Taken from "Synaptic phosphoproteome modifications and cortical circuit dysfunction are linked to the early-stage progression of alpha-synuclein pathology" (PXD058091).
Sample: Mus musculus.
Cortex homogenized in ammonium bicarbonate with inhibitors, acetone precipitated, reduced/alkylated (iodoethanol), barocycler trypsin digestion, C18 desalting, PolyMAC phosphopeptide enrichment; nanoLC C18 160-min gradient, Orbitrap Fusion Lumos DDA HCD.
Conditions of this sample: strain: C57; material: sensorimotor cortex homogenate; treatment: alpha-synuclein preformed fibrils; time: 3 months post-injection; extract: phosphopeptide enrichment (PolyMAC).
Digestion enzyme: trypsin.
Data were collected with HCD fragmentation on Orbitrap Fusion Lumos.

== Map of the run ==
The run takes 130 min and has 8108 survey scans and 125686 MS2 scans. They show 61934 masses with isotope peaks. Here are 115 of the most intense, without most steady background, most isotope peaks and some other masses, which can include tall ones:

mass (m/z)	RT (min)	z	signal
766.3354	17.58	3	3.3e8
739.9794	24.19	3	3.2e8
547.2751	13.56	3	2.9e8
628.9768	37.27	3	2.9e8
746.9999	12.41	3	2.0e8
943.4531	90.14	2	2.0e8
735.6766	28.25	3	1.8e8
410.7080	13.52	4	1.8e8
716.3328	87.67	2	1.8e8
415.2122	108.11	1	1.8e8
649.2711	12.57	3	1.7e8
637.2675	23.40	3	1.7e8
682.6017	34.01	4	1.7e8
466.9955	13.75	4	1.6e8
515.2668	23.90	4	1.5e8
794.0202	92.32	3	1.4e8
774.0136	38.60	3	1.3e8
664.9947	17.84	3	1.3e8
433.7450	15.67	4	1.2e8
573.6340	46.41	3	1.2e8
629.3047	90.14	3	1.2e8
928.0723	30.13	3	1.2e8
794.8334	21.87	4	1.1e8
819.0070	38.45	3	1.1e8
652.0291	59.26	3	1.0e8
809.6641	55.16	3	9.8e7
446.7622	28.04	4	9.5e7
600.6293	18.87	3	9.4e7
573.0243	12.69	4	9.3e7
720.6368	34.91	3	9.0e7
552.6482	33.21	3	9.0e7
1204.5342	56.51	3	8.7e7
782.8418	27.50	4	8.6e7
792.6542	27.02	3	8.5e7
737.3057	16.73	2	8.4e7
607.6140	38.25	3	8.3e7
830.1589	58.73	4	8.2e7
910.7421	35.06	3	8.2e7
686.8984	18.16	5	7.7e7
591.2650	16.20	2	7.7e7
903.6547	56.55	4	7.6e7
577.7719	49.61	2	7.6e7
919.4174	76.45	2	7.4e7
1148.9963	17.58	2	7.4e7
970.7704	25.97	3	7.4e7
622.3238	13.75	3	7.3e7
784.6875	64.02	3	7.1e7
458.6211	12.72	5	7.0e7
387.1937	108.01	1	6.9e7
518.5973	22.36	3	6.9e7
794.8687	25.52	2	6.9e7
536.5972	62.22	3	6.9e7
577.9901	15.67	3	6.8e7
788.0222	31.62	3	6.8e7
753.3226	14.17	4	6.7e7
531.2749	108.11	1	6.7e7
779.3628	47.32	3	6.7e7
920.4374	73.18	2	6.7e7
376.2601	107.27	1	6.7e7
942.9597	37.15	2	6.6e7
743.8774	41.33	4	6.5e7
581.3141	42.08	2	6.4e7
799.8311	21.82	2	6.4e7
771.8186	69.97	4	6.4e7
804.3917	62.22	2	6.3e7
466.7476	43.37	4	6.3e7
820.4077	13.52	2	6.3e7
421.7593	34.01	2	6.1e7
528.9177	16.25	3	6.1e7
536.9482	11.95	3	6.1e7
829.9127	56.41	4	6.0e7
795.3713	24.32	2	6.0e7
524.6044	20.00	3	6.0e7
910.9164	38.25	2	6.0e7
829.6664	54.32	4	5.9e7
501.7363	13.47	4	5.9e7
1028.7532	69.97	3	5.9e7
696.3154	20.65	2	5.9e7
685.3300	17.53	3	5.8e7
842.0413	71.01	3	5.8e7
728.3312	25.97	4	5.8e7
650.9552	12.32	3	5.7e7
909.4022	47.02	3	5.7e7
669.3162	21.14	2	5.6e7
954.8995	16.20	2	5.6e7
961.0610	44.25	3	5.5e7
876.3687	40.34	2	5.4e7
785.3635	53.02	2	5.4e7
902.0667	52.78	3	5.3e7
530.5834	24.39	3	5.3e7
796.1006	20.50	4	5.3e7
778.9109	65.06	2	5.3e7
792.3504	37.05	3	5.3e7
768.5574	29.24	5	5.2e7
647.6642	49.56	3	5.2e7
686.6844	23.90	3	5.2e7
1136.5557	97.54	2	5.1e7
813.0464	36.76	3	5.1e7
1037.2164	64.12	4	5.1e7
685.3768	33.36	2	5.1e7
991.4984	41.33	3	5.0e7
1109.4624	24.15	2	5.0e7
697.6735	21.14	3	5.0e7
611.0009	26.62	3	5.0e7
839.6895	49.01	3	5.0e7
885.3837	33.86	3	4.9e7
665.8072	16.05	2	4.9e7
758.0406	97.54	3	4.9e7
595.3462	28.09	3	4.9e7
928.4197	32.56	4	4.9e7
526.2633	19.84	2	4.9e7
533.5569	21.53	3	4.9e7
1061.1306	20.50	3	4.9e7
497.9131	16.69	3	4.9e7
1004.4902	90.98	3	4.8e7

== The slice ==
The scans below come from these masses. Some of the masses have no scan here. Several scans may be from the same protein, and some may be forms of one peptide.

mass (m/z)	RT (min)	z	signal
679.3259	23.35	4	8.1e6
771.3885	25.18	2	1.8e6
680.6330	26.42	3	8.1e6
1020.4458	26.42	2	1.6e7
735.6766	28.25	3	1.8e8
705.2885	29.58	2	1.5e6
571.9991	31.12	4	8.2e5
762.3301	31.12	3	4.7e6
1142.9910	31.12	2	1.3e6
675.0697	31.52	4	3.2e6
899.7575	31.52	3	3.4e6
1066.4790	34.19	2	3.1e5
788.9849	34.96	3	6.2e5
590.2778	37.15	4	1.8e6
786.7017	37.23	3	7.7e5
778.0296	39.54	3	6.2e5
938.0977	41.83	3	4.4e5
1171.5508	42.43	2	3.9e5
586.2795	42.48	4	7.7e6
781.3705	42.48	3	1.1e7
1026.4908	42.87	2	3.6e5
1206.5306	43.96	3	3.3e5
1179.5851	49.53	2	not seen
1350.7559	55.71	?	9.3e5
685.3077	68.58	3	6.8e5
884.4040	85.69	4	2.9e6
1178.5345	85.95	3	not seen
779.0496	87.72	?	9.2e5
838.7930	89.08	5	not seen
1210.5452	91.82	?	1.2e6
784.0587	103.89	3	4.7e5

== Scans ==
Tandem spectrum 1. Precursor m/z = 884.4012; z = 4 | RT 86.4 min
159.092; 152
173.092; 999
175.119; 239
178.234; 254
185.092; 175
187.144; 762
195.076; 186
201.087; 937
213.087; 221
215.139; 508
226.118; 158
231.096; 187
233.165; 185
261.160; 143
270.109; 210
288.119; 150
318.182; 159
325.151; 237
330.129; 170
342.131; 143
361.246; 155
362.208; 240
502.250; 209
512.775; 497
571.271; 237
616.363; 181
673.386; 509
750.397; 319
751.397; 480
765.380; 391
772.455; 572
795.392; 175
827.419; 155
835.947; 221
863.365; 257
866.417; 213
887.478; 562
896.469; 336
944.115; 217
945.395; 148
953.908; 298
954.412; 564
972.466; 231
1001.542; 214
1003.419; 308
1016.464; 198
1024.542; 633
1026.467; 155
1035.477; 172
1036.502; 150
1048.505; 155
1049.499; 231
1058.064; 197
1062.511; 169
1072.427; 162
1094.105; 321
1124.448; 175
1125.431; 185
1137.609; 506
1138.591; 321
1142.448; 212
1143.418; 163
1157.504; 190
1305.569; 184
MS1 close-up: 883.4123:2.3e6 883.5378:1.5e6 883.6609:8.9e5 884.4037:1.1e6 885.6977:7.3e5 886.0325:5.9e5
Labelled peaks: a2 (173.092), b2 (201.087), y10 (1024.542), y8 (772.455), b26(3+) (954.412), y9 (887.478), y7 (673.386), y11 (1137.609), y10(2+) (512.775), y17(2+) (896.469), y27(3+) (972.466), y19-17(2+) (1049.499), b21(2+) (1142.448), internal ETG-18 (270.109), y6 (616.363), b3 (330.129), y3 (361.246), internal ETG (288.119)
Suggested sequence: AEETGMSSEDDGLPRS(ph)PPEMSLLHDVGPGTTIK picked at isotope +1 - 45%; else AEETGMS(ph)SEDDGLPRSPPEMSLLHDVGPGTTIK picked at isotope +1 - 20%; else AEETGMSS(ph)EDDGLPRSPPEMSLLHDVGPGTTIK picked at isotope +1 - 15%; else AEET(ph)GMSSEDDGLPRSPPEMSLLHDVGPGTTIK picked at isotope +1 - 5%
The doubt is over which residue is modified.
Protein: Capping protein inhibiting regulator of actin like (Cracdl, E9Q3M9)

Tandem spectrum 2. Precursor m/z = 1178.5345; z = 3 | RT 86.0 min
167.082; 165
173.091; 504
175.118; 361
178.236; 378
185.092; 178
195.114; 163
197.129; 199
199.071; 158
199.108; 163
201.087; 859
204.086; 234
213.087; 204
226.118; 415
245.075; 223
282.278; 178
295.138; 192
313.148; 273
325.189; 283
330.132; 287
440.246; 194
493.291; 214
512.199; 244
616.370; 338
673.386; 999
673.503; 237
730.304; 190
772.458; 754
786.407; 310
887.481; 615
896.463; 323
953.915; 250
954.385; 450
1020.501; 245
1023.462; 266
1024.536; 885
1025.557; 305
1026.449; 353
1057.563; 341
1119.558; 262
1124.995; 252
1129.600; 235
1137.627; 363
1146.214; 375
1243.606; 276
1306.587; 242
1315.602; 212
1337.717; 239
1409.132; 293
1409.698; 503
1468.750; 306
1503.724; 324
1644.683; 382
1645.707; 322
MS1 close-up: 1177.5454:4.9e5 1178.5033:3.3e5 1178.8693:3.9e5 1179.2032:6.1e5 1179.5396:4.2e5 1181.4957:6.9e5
Labelled peaks: y7 (673.386), y10 (1024.536), b2 (201.087), y8 (772.458), y9 (887.481), a2 (173.091), b16-98 (1644.683), y11 (1137.627), y20-98(2+) (1057.563), y6 (616.370), y17(2+) (896.463), b3 (330.132), internal GPGT (313.148), y13 (1337.717)
Suggested sequence: AEETGMSSEDDGLPRS(ph)PPEMSLLHDVGPGTTIK - 75%
Protein: Capping protein inhibiting regulator of actin like (Cracdl, E9Q3M9), if the peptide is right

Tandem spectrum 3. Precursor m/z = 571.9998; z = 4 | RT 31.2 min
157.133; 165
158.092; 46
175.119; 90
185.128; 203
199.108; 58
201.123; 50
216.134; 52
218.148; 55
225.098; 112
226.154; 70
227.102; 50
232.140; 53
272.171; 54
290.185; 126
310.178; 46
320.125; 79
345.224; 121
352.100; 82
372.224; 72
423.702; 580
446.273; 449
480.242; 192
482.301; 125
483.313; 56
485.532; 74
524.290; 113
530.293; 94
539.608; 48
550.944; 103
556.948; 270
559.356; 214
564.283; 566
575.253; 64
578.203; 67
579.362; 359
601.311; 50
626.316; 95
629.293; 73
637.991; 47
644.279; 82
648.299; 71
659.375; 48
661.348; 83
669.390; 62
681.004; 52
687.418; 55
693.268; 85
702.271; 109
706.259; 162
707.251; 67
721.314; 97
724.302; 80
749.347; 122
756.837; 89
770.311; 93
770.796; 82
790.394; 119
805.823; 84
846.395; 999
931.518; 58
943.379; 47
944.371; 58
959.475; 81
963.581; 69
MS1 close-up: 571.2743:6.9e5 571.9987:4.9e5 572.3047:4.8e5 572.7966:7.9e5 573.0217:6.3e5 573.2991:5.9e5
Labelled peaks: y4 (446.273), y5 (559.356), y3 (345.224), b14-98(2+) (702.271), y1 (175.119), b12-98(2+) (575.253), y7 (687.418), y2 (232.140), y1-17 (158.092)
Suggested sequence: DAS(ph)PGRGSHSQSSS(ph)PGALTLGR - 25%; else DAS(ph)PGRGSHSQSS(ph)SPGALTLGR - 15%; else DASPGRGSHS(ph)QSSS(ph)PGALTLGR - 10%; else DASPGRGS(ph)HSQSSS(ph)PGALTLGR - 5%
The doubt is over which residue is modified.
Protein: Synapsin-1 (Syn1, O88935), if the peptide is right

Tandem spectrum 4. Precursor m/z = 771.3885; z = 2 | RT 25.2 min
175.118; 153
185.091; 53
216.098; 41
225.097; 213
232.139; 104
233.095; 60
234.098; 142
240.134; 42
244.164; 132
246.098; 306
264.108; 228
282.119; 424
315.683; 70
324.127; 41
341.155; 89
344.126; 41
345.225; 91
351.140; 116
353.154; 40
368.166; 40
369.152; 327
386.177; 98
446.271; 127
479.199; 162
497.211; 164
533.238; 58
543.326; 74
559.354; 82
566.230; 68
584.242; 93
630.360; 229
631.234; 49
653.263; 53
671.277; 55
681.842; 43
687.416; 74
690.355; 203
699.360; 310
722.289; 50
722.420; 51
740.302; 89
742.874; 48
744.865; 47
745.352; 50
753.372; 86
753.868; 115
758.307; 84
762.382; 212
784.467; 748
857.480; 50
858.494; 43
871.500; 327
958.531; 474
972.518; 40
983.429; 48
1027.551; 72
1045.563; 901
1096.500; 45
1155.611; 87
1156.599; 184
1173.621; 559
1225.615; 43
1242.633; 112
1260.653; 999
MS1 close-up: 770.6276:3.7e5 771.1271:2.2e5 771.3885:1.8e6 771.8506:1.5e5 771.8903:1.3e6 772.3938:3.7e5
Labelled peaks: y13 (1260.653), y11 (1045.563), y8 (784.467), y12 (1173.621), y10 (958.531), b3 (282.119), b4 (369.152), y9 (871.500), y14(2+) (699.360), b3-18 (264.108), internal SH (225.097), p-18(2+) (762.382), y14-18(2+) (690.355), y12-17 (1156.599), b5 (497.211), b5-18 (479.199), y1 (175.118), y4 (446.271), b4-18 (351.140), y13-18 (1242.633), y2 (232.139), b6 (584.242), y3 (345.225), b8-18 (740.302), a4 (341.155), y12-18 (1155.611), b8 (758.307), y5 (559.354), y7 (687.416), y11-18 (1027.551), b6-18 (566.230), b7 (671.277), internal SP (185.091), b7-18 (653.263), y15(2+) (742.874), b12 (1096.500), internal SQ (216.098), internal HSQ (353.154)
Suggested sequence: GSHSQSSSPGALTLGR - 99%
Protein: Synapsin-1 (Syn1, O88935)

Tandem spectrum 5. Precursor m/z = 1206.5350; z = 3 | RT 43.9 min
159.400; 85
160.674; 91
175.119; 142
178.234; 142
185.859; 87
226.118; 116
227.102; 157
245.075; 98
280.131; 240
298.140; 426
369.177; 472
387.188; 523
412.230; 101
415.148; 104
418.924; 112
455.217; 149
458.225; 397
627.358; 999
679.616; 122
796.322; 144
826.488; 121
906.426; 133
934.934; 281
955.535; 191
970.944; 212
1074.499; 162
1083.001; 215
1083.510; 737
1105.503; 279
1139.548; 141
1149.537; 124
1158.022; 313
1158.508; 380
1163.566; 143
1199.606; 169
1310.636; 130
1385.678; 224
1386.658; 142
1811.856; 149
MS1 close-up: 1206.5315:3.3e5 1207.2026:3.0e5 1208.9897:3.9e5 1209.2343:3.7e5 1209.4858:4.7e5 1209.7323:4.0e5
Labelled peaks: y6 (627.358), b4 (387.188), b4-18 (369.177), b3-18 (298.140), b5 (458.225), y18(2+) (934.934), y13 (1385.678), y21(2+) (1083.001), y9 (955.535), y11 (1199.606), y21-17(2+) (1074.499), internal EP (227.102), internal EPEV (455.217), y17 (1811.856), y1 (175.119), y17(2+) (906.426), y12-18 (1310.636), y8 (826.488), internal PQ (226.118), internal ED (245.075)
Suggested sequence: (ac)-ATTAASSAS(ph)EPEVEPQAGPEAEGEEDEAKPAGVQR - 55%; else (ac)-ATTAASS(ph)ASEPEVEPQAGPEAEGEEDEAKPAGVQR - 30%
The doubt is over which residue is modified.
Protein: Spliceosome associated factor 3, U4/U6 recycling protein (Sart3, Q9JLI8)

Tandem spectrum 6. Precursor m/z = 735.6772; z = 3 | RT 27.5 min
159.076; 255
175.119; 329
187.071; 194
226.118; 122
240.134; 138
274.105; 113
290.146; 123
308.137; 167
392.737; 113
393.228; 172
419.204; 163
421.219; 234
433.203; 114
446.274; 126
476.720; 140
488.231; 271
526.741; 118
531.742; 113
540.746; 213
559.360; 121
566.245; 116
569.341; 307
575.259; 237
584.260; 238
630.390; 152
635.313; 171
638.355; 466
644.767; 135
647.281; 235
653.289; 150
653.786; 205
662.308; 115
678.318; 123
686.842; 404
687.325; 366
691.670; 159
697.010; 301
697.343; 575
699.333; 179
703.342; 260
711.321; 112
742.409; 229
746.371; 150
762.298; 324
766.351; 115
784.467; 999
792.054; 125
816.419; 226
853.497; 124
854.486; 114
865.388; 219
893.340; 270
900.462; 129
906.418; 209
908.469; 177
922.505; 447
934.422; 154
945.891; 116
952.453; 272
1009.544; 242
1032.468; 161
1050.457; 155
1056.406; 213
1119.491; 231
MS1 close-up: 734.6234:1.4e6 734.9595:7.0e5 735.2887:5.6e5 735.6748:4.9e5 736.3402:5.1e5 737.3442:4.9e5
Relative to scan 4, the neutral mass is about 663.25 Da heavier. Shared peaks include scan 4's y1, y4, y5 and y8.
Labelled peaks: y8 (784.467), y1 (175.119), a2 (159.076), b12(2+) (584.260), b12-18(2+) (575.259), b9 (865.388), b11(2+) (540.746), b2 (187.071), b10-18 (934.422), y6 (630.390), b10(2+) (476.720), y4 (446.274), y9-98 (853.497), internal PGA (226.118), y5 (559.360), y13-17(2+) (662.308), b9(2+) (433.203), y8(2+) (392.737), b3 (274.105), b11-18(2+) (531.742)
Suggested sequence: DASPGRGSHSQSSS(ph)PGALTLGR - 80%; else DASPGRGSHSQSS(ph)SPGALTLGR - 10%
The doubt is over which residue is modified.
Protein: Synapsin-1 (Syn1, O88935)

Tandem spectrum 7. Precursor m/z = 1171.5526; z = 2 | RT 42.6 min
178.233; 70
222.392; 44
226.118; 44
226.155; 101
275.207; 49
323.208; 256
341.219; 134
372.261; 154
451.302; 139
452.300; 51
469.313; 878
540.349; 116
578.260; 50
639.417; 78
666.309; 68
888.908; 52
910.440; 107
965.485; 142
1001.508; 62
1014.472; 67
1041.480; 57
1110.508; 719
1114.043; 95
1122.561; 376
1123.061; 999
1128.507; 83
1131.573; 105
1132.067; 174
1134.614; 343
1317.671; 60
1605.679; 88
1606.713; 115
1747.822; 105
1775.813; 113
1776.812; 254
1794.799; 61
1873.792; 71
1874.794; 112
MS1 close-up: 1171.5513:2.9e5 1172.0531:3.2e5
Labelled peaks: y4 (469.313), b10-98 (1110.508), p-98(2+) (1122.561), y11 (1134.614), internal PPK (323.208), y3 (372.261), y4-18 (451.302), y5 (540.349), b17-98 (1775.813), b17 isotope (1874.794), b8 (910.440), internal PK (226.155), b15-98 (1605.679), y6 (639.417), b17 (1873.792), b9 (1041.480), y2 (275.207)
Suggested sequence: IMAPPERDMS(ph)PPEGDVAPPKK - 90%
Protein: Capping protein inhibiting regulator of actin like (Cracdl, E9Q3M9)

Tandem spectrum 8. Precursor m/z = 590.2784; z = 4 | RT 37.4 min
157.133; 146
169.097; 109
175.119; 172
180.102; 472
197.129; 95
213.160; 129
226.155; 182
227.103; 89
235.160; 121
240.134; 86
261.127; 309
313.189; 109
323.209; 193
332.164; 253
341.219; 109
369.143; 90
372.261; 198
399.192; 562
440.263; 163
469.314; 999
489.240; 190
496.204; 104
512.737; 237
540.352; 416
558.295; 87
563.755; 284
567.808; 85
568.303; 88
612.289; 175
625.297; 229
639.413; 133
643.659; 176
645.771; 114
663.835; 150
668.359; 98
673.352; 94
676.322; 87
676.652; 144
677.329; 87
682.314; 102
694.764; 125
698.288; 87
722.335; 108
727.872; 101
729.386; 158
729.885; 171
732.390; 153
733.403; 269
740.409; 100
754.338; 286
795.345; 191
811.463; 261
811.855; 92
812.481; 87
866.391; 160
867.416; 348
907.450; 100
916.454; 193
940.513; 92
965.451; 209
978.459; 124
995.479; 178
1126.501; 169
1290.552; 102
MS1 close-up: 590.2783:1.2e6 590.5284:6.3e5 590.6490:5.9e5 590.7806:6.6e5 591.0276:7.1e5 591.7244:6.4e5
Compared with scan 7, this peptide measures about 15.99 Da heavier. Shared peaks include scan 7's y3, y4, y5 and y6.
Labelled peaks: y4 (469.314), y5 (540.352), b2 (261.127), b10-98(2+) (563.755), y8 (811.463), b3 (332.164), y17(2+) (965.451), y3 (372.261), internal PPK (323.209), y17-98(2+) (916.454), b11-98(2+) (612.289), b10-98 (1126.501), y18(3+) isotope (676.652), y6 (639.413), y4(2+) (235.160), internal PPEGD (496.204), b2-64 (197.129), y9 (940.513), y18(3+) (676.322), y11(2+) (567.808)
Suggested sequence: IM(ox)APPERDMS(ph)PPEGDVAPPKK - 99%
Protein: Capping protein inhibiting regulator of actin like (Cracdl, E9Q3M9)

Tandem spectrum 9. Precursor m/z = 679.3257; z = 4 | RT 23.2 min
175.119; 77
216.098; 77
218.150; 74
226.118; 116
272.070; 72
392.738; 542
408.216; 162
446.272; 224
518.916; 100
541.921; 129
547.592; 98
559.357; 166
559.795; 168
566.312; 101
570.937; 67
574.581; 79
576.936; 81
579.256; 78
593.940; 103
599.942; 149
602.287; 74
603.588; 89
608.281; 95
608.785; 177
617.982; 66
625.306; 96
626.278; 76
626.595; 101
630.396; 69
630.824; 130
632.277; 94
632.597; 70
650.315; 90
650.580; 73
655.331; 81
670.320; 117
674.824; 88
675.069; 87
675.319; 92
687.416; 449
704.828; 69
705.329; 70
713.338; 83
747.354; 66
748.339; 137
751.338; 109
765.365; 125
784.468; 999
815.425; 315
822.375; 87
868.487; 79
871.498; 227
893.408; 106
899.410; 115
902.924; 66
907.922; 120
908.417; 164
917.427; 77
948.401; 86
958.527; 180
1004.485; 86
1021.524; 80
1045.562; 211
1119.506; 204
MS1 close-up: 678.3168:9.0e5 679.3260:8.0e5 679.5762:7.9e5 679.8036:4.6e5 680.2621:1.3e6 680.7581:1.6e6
Relative to scan 4, this peptide measures about 1172.51 Da heavier. The peaks in common include that scan's y1, y4, y5, y7, y8, y9, y10 and y11.
Labelled peaks: y8 (784.468), y8(2+) (392.738), y7 (687.416), y9 (871.498), y4 (446.272), y11 (1045.562), y10 (958.527), y5 (559.357), y13(2+) (630.824), b7-98 (765.365), b2 (226.118), b5 (625.306), b5-17 (608.281), p-17(4+) isotope (675.319), p-18(4+) (674.824), p-17(4+) (675.069), y1 (175.119), internal SQ (216.098), y6 (630.396), y19(3+) (617.982)
Suggested sequence: QPQRDAS(ph)PGRGSHSQSSSPGALTLGR - 70%; else QPQRDASPGRGSHS(ph)QSSSPGALTLGR - 15%; else QPQRDASPGRGS(ph)HSQSSSPGALTLGR - 10%
The doubt is over which residue is modified.
Protein: Synapsin-1 (Syn1, O88935)

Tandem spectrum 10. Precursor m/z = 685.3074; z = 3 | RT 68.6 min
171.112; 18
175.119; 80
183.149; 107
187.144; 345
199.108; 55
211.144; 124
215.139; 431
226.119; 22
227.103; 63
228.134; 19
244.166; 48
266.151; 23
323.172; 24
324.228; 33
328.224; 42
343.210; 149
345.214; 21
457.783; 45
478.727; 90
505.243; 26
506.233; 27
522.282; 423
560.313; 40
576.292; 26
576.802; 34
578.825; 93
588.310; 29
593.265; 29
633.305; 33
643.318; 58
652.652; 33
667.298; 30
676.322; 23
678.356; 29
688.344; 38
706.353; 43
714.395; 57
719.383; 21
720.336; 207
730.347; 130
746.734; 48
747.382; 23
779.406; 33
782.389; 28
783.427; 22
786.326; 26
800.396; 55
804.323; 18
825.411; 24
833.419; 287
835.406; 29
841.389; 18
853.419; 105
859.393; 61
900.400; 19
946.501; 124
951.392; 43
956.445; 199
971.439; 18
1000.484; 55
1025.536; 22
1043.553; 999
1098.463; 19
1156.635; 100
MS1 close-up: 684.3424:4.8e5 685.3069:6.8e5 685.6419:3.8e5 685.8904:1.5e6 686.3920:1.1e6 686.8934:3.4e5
Labelled peaks: y9 (956.445), y3 (343.210), y7 (730.347), b8-98 (853.419), y9(2+) (478.727), y1 (175.119), y8 (859.393), y6 (643.318), b9-98 (1000.484), b7-98 (706.353), b8 (951.392), p-98(3+) (652.652), b6-98 (593.265), b5-98 (506.233), b7-18 (786.326), b9 (1098.463), b7 (804.323), y8-18 (841.389)
Suggested sequence: ALS(ph)HDSIFFPESGQDPAR - 70%; else ALSHDS(ph)IFFPESGQDPAR - 25%
The doubt is over which residue is modified.
Protein: Capping protein inhibiting regulator of actin like (Cracdl, E9Q3M9)

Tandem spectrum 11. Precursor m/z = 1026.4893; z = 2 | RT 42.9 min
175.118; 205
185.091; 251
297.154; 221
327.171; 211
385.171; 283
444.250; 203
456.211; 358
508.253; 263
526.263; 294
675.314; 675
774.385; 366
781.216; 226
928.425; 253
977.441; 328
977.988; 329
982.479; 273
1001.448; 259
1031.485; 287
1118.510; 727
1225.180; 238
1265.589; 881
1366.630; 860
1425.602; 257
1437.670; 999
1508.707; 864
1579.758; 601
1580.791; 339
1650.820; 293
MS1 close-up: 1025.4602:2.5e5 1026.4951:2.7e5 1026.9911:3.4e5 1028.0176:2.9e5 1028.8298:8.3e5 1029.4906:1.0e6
Labelled peaks: y16 (1437.670), y14 (1265.589), y17 (1508.707), y15 (1366.630), y13 (1118.510), y9 (675.314), y18 (1579.758), y10 (774.385), b5-17 (456.211), b6-18 (526.263), y12 (1031.485), b4-17 (385.171), y1 (175.118)
Suggested sequence: QTTAAAAATFSEQVGGGSGGAGR - 90%
Protein: Synapsin-1 (Syn1, O88935)

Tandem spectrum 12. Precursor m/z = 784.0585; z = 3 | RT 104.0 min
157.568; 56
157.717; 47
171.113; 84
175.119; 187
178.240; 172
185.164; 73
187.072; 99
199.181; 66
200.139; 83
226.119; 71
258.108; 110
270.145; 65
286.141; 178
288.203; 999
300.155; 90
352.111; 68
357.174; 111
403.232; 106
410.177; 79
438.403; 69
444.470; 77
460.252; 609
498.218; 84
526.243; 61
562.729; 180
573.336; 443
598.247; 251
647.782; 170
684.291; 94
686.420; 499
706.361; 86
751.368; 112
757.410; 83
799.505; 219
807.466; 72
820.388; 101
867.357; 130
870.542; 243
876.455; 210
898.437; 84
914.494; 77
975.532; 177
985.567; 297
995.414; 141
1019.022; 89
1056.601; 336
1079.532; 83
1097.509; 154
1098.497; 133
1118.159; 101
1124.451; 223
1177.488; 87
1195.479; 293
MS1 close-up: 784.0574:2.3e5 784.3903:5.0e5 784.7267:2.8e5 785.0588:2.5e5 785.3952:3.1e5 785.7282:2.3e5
Labelled peaks: y2 (288.203), y4 (460.252), y6 (686.420), y5 (573.336), y10 (1056.601), y9 (985.567), b11 (1195.479), y8 (870.542), b10 (1124.451), y7 (799.505), y1 (175.119), internal VAD (286.141), b11-98 (1097.509), b9 (995.414), internal ADA (258.108), y3 (403.232), internal AD (187.072), internal EAV (300.155), b11-18 (1177.488), internal AV (171.113), a2 (185.164)
Suggested sequence: VLNTGS(ph)DVEEAVADALLLGDIR - 55%; else VLNT(ph)GSDVEEAVADALLLGDIR - 45%
The doubt is over which residue is modified.
Protein: CLIP-associating protein 2 (Clasp2, Q8BRT1)

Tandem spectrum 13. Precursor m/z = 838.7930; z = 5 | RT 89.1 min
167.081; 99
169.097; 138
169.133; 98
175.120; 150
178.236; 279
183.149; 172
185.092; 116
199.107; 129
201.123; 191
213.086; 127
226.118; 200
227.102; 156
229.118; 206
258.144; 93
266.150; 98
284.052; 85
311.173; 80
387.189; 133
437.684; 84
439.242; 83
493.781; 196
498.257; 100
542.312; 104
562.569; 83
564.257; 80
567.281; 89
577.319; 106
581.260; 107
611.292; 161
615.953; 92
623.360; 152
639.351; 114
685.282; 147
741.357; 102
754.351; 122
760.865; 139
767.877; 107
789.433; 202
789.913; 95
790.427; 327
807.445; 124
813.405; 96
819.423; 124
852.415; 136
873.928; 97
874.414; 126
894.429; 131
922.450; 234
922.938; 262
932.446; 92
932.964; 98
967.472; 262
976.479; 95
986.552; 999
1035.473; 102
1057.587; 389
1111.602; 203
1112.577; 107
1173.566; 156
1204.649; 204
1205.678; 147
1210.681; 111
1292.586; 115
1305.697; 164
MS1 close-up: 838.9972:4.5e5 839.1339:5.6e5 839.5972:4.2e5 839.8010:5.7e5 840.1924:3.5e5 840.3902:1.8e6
Labelled peaks: y16(2+) (922.450), b8-18 (789.433), b6 (623.360), y13(2+) (760.865), b2 (169.097), y3-18 (387.189), b8 (807.445), y15(2+) (873.928), y2-18 (258.144)
Suggested sequence: APMPLLPSPPPPEPESSEDPIS(ph)PPEPQDLSSSIC(cam)KEEK picked at isotope +1 - 30%; else APMPLLPSPPPPEPESS(ph)EDPISPPEPQDLSSSIC(cam)KEEK picked at isotope +1 - 10%; else APMPLLPSPPPPEPES(ph)SEDPISPPEPQDLSSSIC(cam)KEEK picked at isotope +1 - 10%; else APMPLLPS(ph)PPPPEPESSEDPISPPEPQDLSSSIC(cam)KEEK picked at isotope +1 - 5%
The doubt is over which residue is modified.
Protein: Methyl-CpG-binding protein 2 (Mecp2, Q9Z2D6), if the peptide is right

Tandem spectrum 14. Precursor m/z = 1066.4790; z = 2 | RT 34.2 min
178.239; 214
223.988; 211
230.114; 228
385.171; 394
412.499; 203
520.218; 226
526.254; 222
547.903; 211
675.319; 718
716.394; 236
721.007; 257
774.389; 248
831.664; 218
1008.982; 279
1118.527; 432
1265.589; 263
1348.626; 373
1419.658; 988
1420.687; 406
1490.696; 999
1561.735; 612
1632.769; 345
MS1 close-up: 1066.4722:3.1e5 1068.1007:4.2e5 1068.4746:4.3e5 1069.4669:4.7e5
Relative to scan 11, this peptide measures about 79.98 Da heavier. Shared peaks include scan 11's y9, y10, y13 and y14.
Labelled peaks: y17-98 (1490.696), y16-98 (1419.658), y9 (675.319), y18-98 (1561.735), y13 (1118.527), b4-17 (385.171), y15-98 (1348.626), y19-98 (1632.769), y14 (1265.589), y10 (774.389), b2 (230.114)
Suggested sequence: QTTAAAAAT(ph)FSEQVGGGSGGAGR - 90%
Protein: Synapsin-1 (Syn1, O88935)

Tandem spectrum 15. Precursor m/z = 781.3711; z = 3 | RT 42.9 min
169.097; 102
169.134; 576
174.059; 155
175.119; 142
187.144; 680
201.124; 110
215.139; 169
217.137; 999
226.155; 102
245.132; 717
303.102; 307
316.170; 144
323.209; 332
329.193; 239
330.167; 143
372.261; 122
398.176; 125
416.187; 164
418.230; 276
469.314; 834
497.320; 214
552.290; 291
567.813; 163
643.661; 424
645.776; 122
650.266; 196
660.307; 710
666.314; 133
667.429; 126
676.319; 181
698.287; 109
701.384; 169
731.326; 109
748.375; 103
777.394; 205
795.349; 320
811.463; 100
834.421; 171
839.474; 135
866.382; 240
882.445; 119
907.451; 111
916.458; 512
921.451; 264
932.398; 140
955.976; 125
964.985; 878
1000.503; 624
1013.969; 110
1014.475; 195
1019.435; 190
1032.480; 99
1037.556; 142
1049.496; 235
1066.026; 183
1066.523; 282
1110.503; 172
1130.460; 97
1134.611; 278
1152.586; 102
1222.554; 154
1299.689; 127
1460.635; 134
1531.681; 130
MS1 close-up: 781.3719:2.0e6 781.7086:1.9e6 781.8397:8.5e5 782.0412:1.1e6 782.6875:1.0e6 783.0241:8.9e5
Same neutral mass as scan 7, at another charge and at about the same time. The peaks in common include that scan's y3, y4 and y11.
Labelled peaks: a2 (217.137), y18-98(2+) (964.985), y4 (469.314), b2 (245.132), y19-98(2+) (1000.503), y17-98(2+) (916.458), internal PPK (323.209), y20-98(2+) isotope (1066.523), y11 (1134.611), y19(2+) (1049.496), y18(2+) isotope (1014.475), y20-98(2+) (1066.026), y18(3+) (676.319), b10-98 (1110.503), y11(2+) (567.813), b3 (316.170), y10 (1037.556), y3 (372.261), y18(2+) (1013.969), y8 (811.463)
Suggested sequence: IMAPPERDMS(ph)PPEGDVAPPKK - 90%
Protein: Capping protein inhibiting regulator of actin like (Cracdl, E9Q3M9)

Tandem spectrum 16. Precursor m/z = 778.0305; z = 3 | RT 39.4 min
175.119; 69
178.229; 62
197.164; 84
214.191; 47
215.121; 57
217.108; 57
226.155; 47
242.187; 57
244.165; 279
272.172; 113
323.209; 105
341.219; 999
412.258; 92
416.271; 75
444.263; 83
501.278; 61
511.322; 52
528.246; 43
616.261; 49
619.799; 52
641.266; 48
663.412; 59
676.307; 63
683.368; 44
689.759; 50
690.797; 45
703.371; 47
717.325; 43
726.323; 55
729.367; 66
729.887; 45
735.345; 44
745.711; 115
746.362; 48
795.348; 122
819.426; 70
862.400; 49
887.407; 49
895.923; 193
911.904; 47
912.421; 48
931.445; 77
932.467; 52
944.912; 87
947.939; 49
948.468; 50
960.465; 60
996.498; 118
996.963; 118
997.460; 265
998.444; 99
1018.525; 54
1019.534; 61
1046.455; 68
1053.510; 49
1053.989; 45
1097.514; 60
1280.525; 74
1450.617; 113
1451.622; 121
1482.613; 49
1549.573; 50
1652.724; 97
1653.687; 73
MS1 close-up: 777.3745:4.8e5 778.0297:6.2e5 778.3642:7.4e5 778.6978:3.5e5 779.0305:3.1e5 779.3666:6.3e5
Labelled peaks: y3 (341.219), y2 (244.165), y19-98(2+) isotope (997.460), y17-98(2+) (895.923), y10 (996.498), y19-98(2+) (996.963), y3-18 (323.209), y4 (412.258), y17(2+) (944.912), b4 (444.263), y18-98(2+) (931.445), a4 (416.271), b2 (242.187), internal PPERDM (726.323), y5 (511.322), b11-98(2+) (619.799), y20-98(2+) (1053.510), b16-98(2+) (862.400), a2 (214.191), y2-18 (226.155), y7 (683.368), b12(2+) (717.325)
Suggested sequence: KIMAPPERDMS(ph)PSEGDVAPPK - 99%
Protein: Capping protein inhibiting regulator of actin like (Cracdl, E9Q3M9)

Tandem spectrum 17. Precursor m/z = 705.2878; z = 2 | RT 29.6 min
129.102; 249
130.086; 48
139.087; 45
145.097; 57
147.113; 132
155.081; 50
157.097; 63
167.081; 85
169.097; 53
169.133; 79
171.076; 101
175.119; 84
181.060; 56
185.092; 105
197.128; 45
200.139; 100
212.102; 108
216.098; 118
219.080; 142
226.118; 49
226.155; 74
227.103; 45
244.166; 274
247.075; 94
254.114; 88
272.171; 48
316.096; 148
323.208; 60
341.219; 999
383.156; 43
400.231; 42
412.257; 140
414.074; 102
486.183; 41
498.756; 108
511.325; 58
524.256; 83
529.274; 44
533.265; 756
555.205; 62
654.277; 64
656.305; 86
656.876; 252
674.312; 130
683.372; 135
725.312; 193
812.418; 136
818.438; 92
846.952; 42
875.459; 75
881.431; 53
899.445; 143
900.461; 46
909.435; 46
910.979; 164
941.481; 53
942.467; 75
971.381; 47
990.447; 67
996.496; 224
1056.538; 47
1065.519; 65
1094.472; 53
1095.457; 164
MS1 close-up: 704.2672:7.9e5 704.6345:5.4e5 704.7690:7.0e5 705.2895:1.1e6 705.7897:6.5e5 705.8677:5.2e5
Relative to scan 16, this peptide measures about 922.51 Da lighter. The peaks in common include that scan's y2, y3, y4, y5, y7 and y10.
Labelled peaks: y3 (341.219), y11-98(2+) (533.265), y2 (244.166), y1-18 (129.102), y10 (996.496), b3-98 (316.096), y9 (899.445), a2 (219.080), y4 (412.257), y8 (812.418), y7 (683.372), y1 (147.113), y10(2+) (498.756), internal PS (185.092), b3 (414.074), b2 (247.075), p-98(2+) (656.305), internal PS-18 (167.081), y2-18 (226.155), y11-98 (1065.519), internal PS-28 (157.097), y3-18 (323.208), y5 (511.325), internal AP (169.097), y9-18 (881.431), y1-17 (130.086), b10-98 (971.381), internal PSEGD (486.183)
Suggested sequence: DMS(ph)PSEGDVAPPK - 99%
Protein: Capping protein inhibiting regulator of actin like (Cracdl, E9Q3M9)

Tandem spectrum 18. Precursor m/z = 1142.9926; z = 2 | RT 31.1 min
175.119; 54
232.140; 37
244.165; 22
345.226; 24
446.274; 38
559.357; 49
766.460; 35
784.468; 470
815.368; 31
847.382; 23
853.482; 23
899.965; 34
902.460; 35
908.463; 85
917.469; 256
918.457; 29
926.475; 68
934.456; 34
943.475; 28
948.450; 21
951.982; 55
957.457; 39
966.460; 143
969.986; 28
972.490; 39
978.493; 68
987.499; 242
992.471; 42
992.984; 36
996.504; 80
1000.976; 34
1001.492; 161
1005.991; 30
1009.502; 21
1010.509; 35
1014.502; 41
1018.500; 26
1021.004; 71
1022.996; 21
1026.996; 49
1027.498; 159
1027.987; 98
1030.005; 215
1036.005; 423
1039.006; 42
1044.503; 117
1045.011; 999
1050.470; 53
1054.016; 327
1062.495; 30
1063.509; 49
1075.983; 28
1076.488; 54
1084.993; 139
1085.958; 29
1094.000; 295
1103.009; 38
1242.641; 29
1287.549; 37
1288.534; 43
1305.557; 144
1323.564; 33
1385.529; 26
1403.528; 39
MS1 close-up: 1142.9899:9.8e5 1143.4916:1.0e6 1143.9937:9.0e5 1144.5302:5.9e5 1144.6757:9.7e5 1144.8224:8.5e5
Compared with scan 4, this peptide measures about 743.21 Da heavier. Recurring here: scan 4's y1, y2, y3, y4, y5 and y8.
Labelled peaks: y8 (784.468), p-98(2+) (1094.000), y19-98(2+) (917.469), y19(2+) (966.460), y1 (175.119), y5 (559.357), b14-98 (1403.528), y19-18(2+) (957.457), y4 (446.274), y2 (232.140), y8-18 (766.460), y20-98(2+) (1000.976), y13-98 (1242.641), y3 (345.226), b9-98 (847.382), y9-98 (853.482)
Suggested sequence: DAS(ph)PGRGSHSQSSS(ph)PGALTLGR - 85%
Protein: Synapsin-1 (Syn1, O88935)

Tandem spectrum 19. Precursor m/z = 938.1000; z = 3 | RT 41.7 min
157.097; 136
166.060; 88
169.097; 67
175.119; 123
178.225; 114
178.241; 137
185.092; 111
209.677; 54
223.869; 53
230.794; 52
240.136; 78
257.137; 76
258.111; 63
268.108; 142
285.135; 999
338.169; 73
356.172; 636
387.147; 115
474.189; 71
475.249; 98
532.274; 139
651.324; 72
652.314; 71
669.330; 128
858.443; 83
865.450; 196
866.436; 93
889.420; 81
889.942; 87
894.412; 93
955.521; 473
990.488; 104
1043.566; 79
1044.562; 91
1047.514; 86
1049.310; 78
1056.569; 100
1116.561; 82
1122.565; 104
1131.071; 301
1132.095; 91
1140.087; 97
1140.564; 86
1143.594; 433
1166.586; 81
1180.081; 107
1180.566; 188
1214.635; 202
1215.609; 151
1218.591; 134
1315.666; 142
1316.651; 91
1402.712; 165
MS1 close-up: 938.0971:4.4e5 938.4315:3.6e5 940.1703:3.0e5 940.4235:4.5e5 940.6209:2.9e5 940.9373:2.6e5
Labelled peaks: b2 (285.135), b3 (356.172), y9 (865.450), b13 (1315.666), y6 (532.274), y3-18(2+) (157.097), y7 (669.330), y5 (475.249), internal APA (240.136), a2 (257.137), y7-18 (651.324), y7-17 (652.314)
Suggested sequence: FHAPALGPEPAART(ph)PEGS(ph)PVHGSGPSK picked at isotope +1 - 90%
Protein: Adenomatous polyposis coli protein 2 (Apc2, Q9Z1K7)

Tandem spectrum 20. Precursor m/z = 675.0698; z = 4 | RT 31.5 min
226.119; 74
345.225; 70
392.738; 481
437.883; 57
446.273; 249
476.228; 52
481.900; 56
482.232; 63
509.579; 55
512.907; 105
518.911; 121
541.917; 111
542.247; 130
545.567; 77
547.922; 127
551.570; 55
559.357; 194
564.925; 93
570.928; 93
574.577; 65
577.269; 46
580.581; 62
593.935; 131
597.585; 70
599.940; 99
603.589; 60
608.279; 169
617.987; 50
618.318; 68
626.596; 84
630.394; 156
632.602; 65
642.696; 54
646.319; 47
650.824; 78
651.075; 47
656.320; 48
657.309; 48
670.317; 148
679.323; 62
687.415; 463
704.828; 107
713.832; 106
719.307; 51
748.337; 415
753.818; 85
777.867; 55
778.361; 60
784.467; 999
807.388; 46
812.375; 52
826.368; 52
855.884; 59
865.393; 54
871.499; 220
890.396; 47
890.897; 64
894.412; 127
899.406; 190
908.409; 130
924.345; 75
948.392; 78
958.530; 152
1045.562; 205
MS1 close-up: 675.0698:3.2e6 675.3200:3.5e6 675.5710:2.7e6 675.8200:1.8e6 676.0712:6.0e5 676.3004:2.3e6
Against scan 18, the neutral mass is about 412.28 Da heavier. Shared peaks include that scan's y3, y4, y5 and y8.
Labelled peaks: y8 (784.467), y8(2+) (392.738), y7 (687.415), b7-98 (748.337), y4 (446.273), y9 (871.499), y11 (1045.562), y5 (559.357), b5 (608.279), y6 (630.394), y10 (958.530), b13-98(2+) (670.317), b18-98(2+) (908.409), b14-98(2+) (713.832), b14-18(2+) (753.818), b18-18(2+) (948.392), internal PQ (226.119), y3 (345.225), y19(3+) isotope (618.318), b16(3+) (580.581), b6 (679.323), b15-98(2+) isotope (778.361), b15(3+) (551.570), b15-98(2+) (777.867), b4-17 (476.228), b13(2+) (719.307), y19(3+) (617.987)
Suggested sequence: (pyro)-QPQRDAS(ph)PGRGSHSQSSSPGALTLGR - 95%
Protein: Synapsin-1 (Syn1, O88935)

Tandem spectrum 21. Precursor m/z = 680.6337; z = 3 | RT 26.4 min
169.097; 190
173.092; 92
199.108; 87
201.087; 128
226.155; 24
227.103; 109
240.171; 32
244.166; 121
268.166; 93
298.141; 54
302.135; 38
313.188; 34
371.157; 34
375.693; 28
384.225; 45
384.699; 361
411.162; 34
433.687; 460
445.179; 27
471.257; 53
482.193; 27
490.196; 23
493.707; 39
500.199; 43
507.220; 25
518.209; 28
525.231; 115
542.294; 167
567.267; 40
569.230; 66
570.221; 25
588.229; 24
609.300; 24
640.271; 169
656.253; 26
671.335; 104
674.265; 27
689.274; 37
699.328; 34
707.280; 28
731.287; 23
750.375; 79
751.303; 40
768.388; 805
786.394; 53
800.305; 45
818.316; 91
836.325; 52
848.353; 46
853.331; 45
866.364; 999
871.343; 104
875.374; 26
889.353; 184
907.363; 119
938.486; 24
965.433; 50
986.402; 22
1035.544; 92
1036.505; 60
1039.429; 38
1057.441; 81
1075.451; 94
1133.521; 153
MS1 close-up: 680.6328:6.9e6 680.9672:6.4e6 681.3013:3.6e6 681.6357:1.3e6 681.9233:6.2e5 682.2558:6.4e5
Labelled peaks: y8 (866.364), y8-98 (768.388), y8(2+) (433.687), y8-98(2+) (384.699), internal AP (169.097), b10-18 (889.353), y6 (640.271), y6-98 (542.294), y11 (1133.521), b2 (201.087), y2 (244.166), b10 (907.363), internal PE (227.103), y7-98 (671.335), b12 (1075.451), internal PAV (268.166), a2 (173.092), y11-98 (1035.544), b9-18 (818.316), internal PE-28 (199.108), b12-18 (1057.441), y5 (569.230), internal PEA (298.141), y5-98 (471.257), b9 (836.325), y9 (965.433), y8-18 (848.353), y4-98 (384.225), b5-18 (500.199), y7-18 (751.303), y11(2+) (567.267), b3 (302.135), y3-98 (313.188), b4-18 (371.157), y3 (411.162), b5 (518.209), b7-18 (674.265), y10-98 (938.486), y2-18 (226.155), b8-18 (731.287), b11-18 (986.402)
Suggested sequence: AETSESSGSAPAVPEASAS(ph)PK - 99%
Protein: Methyl-CpG-binding protein 2 (Mecp2, Q9Z2D6)

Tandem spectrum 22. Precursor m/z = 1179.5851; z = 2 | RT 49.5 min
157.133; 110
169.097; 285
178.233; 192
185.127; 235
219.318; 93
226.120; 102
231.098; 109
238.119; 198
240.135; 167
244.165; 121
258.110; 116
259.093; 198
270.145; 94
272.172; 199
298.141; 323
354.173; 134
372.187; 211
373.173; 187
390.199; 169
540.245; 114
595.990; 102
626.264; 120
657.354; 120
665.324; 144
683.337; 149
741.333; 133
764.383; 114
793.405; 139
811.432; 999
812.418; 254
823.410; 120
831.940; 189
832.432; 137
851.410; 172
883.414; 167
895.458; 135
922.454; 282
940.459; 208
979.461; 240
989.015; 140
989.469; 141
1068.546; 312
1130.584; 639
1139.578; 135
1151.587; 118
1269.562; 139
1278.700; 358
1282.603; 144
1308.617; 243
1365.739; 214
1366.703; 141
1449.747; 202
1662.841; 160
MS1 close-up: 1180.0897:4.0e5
Labelled peaks: y8 (811.432), p-98(2+) (1130.584), y12 (1278.700), internal PAE (298.141), internal PA (169.097), y9-18 (922.454), b2 (185.127), y13 (1365.739), y3-18 (372.187), y9 (940.459), b15-98 (1449.747), y16(2+) (831.940), y3-17 (373.173), b17(2+) (851.410), y3 (390.199), y16 (1662.841), y20-98(2+) (989.015), y8-18 (793.405), b10-98 (895.458), y6 (657.354), y16-17(2+) (823.410), a2 (157.133), internal GPA (226.120)
Suggested sequence: ALVTSGS(ph)PAESPLKEPGPAVQDK - 55%; else ALVTS(ph)GSPAESPLKEPGPAVQDK - 20%; else ALVT(ph)SGSPAESPLKEPGPAVQDK - 15%
The doubt is over which residue is modified.
Protein: Capping protein inhibiting regulator of actin like (Cracdl, E9Q3M9)

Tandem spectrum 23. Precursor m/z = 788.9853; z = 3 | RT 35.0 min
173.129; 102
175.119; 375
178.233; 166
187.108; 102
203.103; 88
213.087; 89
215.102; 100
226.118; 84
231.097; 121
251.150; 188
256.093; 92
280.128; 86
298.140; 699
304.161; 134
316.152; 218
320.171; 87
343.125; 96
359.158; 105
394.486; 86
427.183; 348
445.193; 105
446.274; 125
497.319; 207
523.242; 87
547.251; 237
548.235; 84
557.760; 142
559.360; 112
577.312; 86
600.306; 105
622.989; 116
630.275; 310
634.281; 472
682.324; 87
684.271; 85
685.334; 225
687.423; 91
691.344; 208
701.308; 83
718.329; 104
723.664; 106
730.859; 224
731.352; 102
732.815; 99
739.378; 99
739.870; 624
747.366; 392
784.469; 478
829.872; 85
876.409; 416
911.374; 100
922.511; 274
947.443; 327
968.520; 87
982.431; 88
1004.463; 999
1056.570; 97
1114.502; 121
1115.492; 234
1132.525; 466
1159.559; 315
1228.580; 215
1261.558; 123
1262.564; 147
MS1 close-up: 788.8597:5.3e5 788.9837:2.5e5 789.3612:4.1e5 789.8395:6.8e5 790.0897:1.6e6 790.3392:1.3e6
Labelled peaks: y8 (784.469), y1 (175.119), y4 (446.274), y5 (559.360), b3-98 (256.093), y7 (687.423)
Suggested sequence: DAS(ph)PGRGSHS(ph)QSSS(ph)PGALTLGR - 15%; else DAS(ph)PGRGSHSQS(ph)SS(ph)PGALTLGR - 15%; else DAS(ph)PGRGSHSQSS(ph)S(ph)PGALTLGR - 15%; else DAS(ph)PGRGS(ph)HSQSSS(ph)PGALTLGR - 10%
The doubt is over which residue is modified.
Protein: Synapsin-1 (Syn1, O88935), if the peptide is right

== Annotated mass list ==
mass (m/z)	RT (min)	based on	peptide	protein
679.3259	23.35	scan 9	QPQRDAS(ph)PGRGSHSQSSSPGALTLGR (site uncertain)	Syn1
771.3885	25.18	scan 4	GSHSQSSSPGALTLGR	Syn1
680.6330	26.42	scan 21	AETSESSGSAPAVPEASAS(ph)PK	Mecp2
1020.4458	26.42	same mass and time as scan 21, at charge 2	AETSESSGSAPAVPEASAS(ph)PK	Mecp2
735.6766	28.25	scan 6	DASPGRGSHSQSSS(ph)PGALTLGR (site uncertain)	Syn1
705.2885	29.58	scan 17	DMS(ph)PSEGDVAPPK	Cracdl
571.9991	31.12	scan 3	DAS(ph)PGRGSHSQSSS(ph)PGALTLGR (only a guess)	Syn1, if the peptide is right
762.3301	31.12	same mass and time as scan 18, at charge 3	DAS(ph)PGRGSHSQSSS(ph)PGALTLGR	Syn1
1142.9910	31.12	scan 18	DAS(ph)PGRGSHSQSSS(ph)PGALTLGR	Syn1
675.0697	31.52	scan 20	(pyro)-QPQRDAS(ph)PGRGSHSQSSSPGALTLGR	Syn1
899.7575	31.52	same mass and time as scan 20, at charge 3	(pyro)-QPQRDAS(ph)PGRGSHSQSSSPGALTLGR	Syn1
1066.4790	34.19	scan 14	QTTAAAAAT(ph)FSEQVGGGSGGAGR	Syn1
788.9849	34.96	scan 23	DAS(ph)PGRGSHS(ph)QSSS(ph)PGALTLGR (only a guess)	Syn1, if the peptide is right
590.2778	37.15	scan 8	IM(ox)APPERDMS(ph)PPEGDVAPPKK	Cracdl
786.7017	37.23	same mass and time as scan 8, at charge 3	IM(ox)APPERDMS(ph)PPEGDVAPPKK	Cracdl
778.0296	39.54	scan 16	KIMAPPERDMS(ph)PSEGDVAPPK	Cracdl
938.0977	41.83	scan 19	FHAPALGPEPAART(ph)PEGS(ph)PVHGSGPSK picked at isotope +1	Apc2
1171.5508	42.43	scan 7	IMAPPERDMS(ph)PPEGDVAPPKK	Cracdl
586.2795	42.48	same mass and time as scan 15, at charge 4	IMAPPERDMS(ph)PPEGDVAPPKK	Cracdl
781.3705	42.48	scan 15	IMAPPERDMS(ph)PPEGDVAPPKK	Cracdl
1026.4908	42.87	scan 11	QTTAAAAATFSEQVGGGSGGAGR	Syn1
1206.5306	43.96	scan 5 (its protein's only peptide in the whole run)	(ac)-ATTAASSAS(ph)EPEVEPQAGPEAEGEEDEAKPAGVQR (site uncertain)	Sart3 (rests on one peptide)
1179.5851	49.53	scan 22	ALVTSGS(ph)PAESPLKEPGPAVQDK (site uncertain)	Cracdl
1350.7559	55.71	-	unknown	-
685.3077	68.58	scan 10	ALS(ph)HDSIFFPESGQDPAR (site uncertain)	Cracdl
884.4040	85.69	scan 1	AEETGMSSEDDGLPRS(ph)PPEMSLLHDVGPGTTIK picked at isotope +1 (site uncertain)	Cracdl
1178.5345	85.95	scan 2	AEETGMSSEDDGLPRS(ph)PPEMSLLHDVGPGTTIK (uncertain)	Cracdl, if the peptide is right
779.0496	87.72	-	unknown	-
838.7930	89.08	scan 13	APMPLLPSPPPPEPESSEDPIS(ph)PPEPQDLSSSIC(cam)KEEK picked at isotope +1 (only a guess)	Mecp2, if the peptide is right
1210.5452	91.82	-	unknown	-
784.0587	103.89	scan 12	VLNTGS(ph)DVEEAVADALLLGDIR (site uncertain)	Clasp2

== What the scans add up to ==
- Scans 1, 7, 8, 10, 15, 16, 17 and 22: 6 peptides of Capping protein inhibiting regulator of actin like (Cracdl, E9Q3M9). These scans cover residues 90-107, 147-179, 498-518, 560-580 and 724-746 of its 1175 residues. Scan 2 may belong here too.
- Scans 4, 6, 9, 11, 14, 18 and 20: 4 peptides of Synapsin-1 (Syn1, O88935). These scans cover residues 86-108 and 421-446 of its 706 residues. Scans 3 and 23 may belong here too.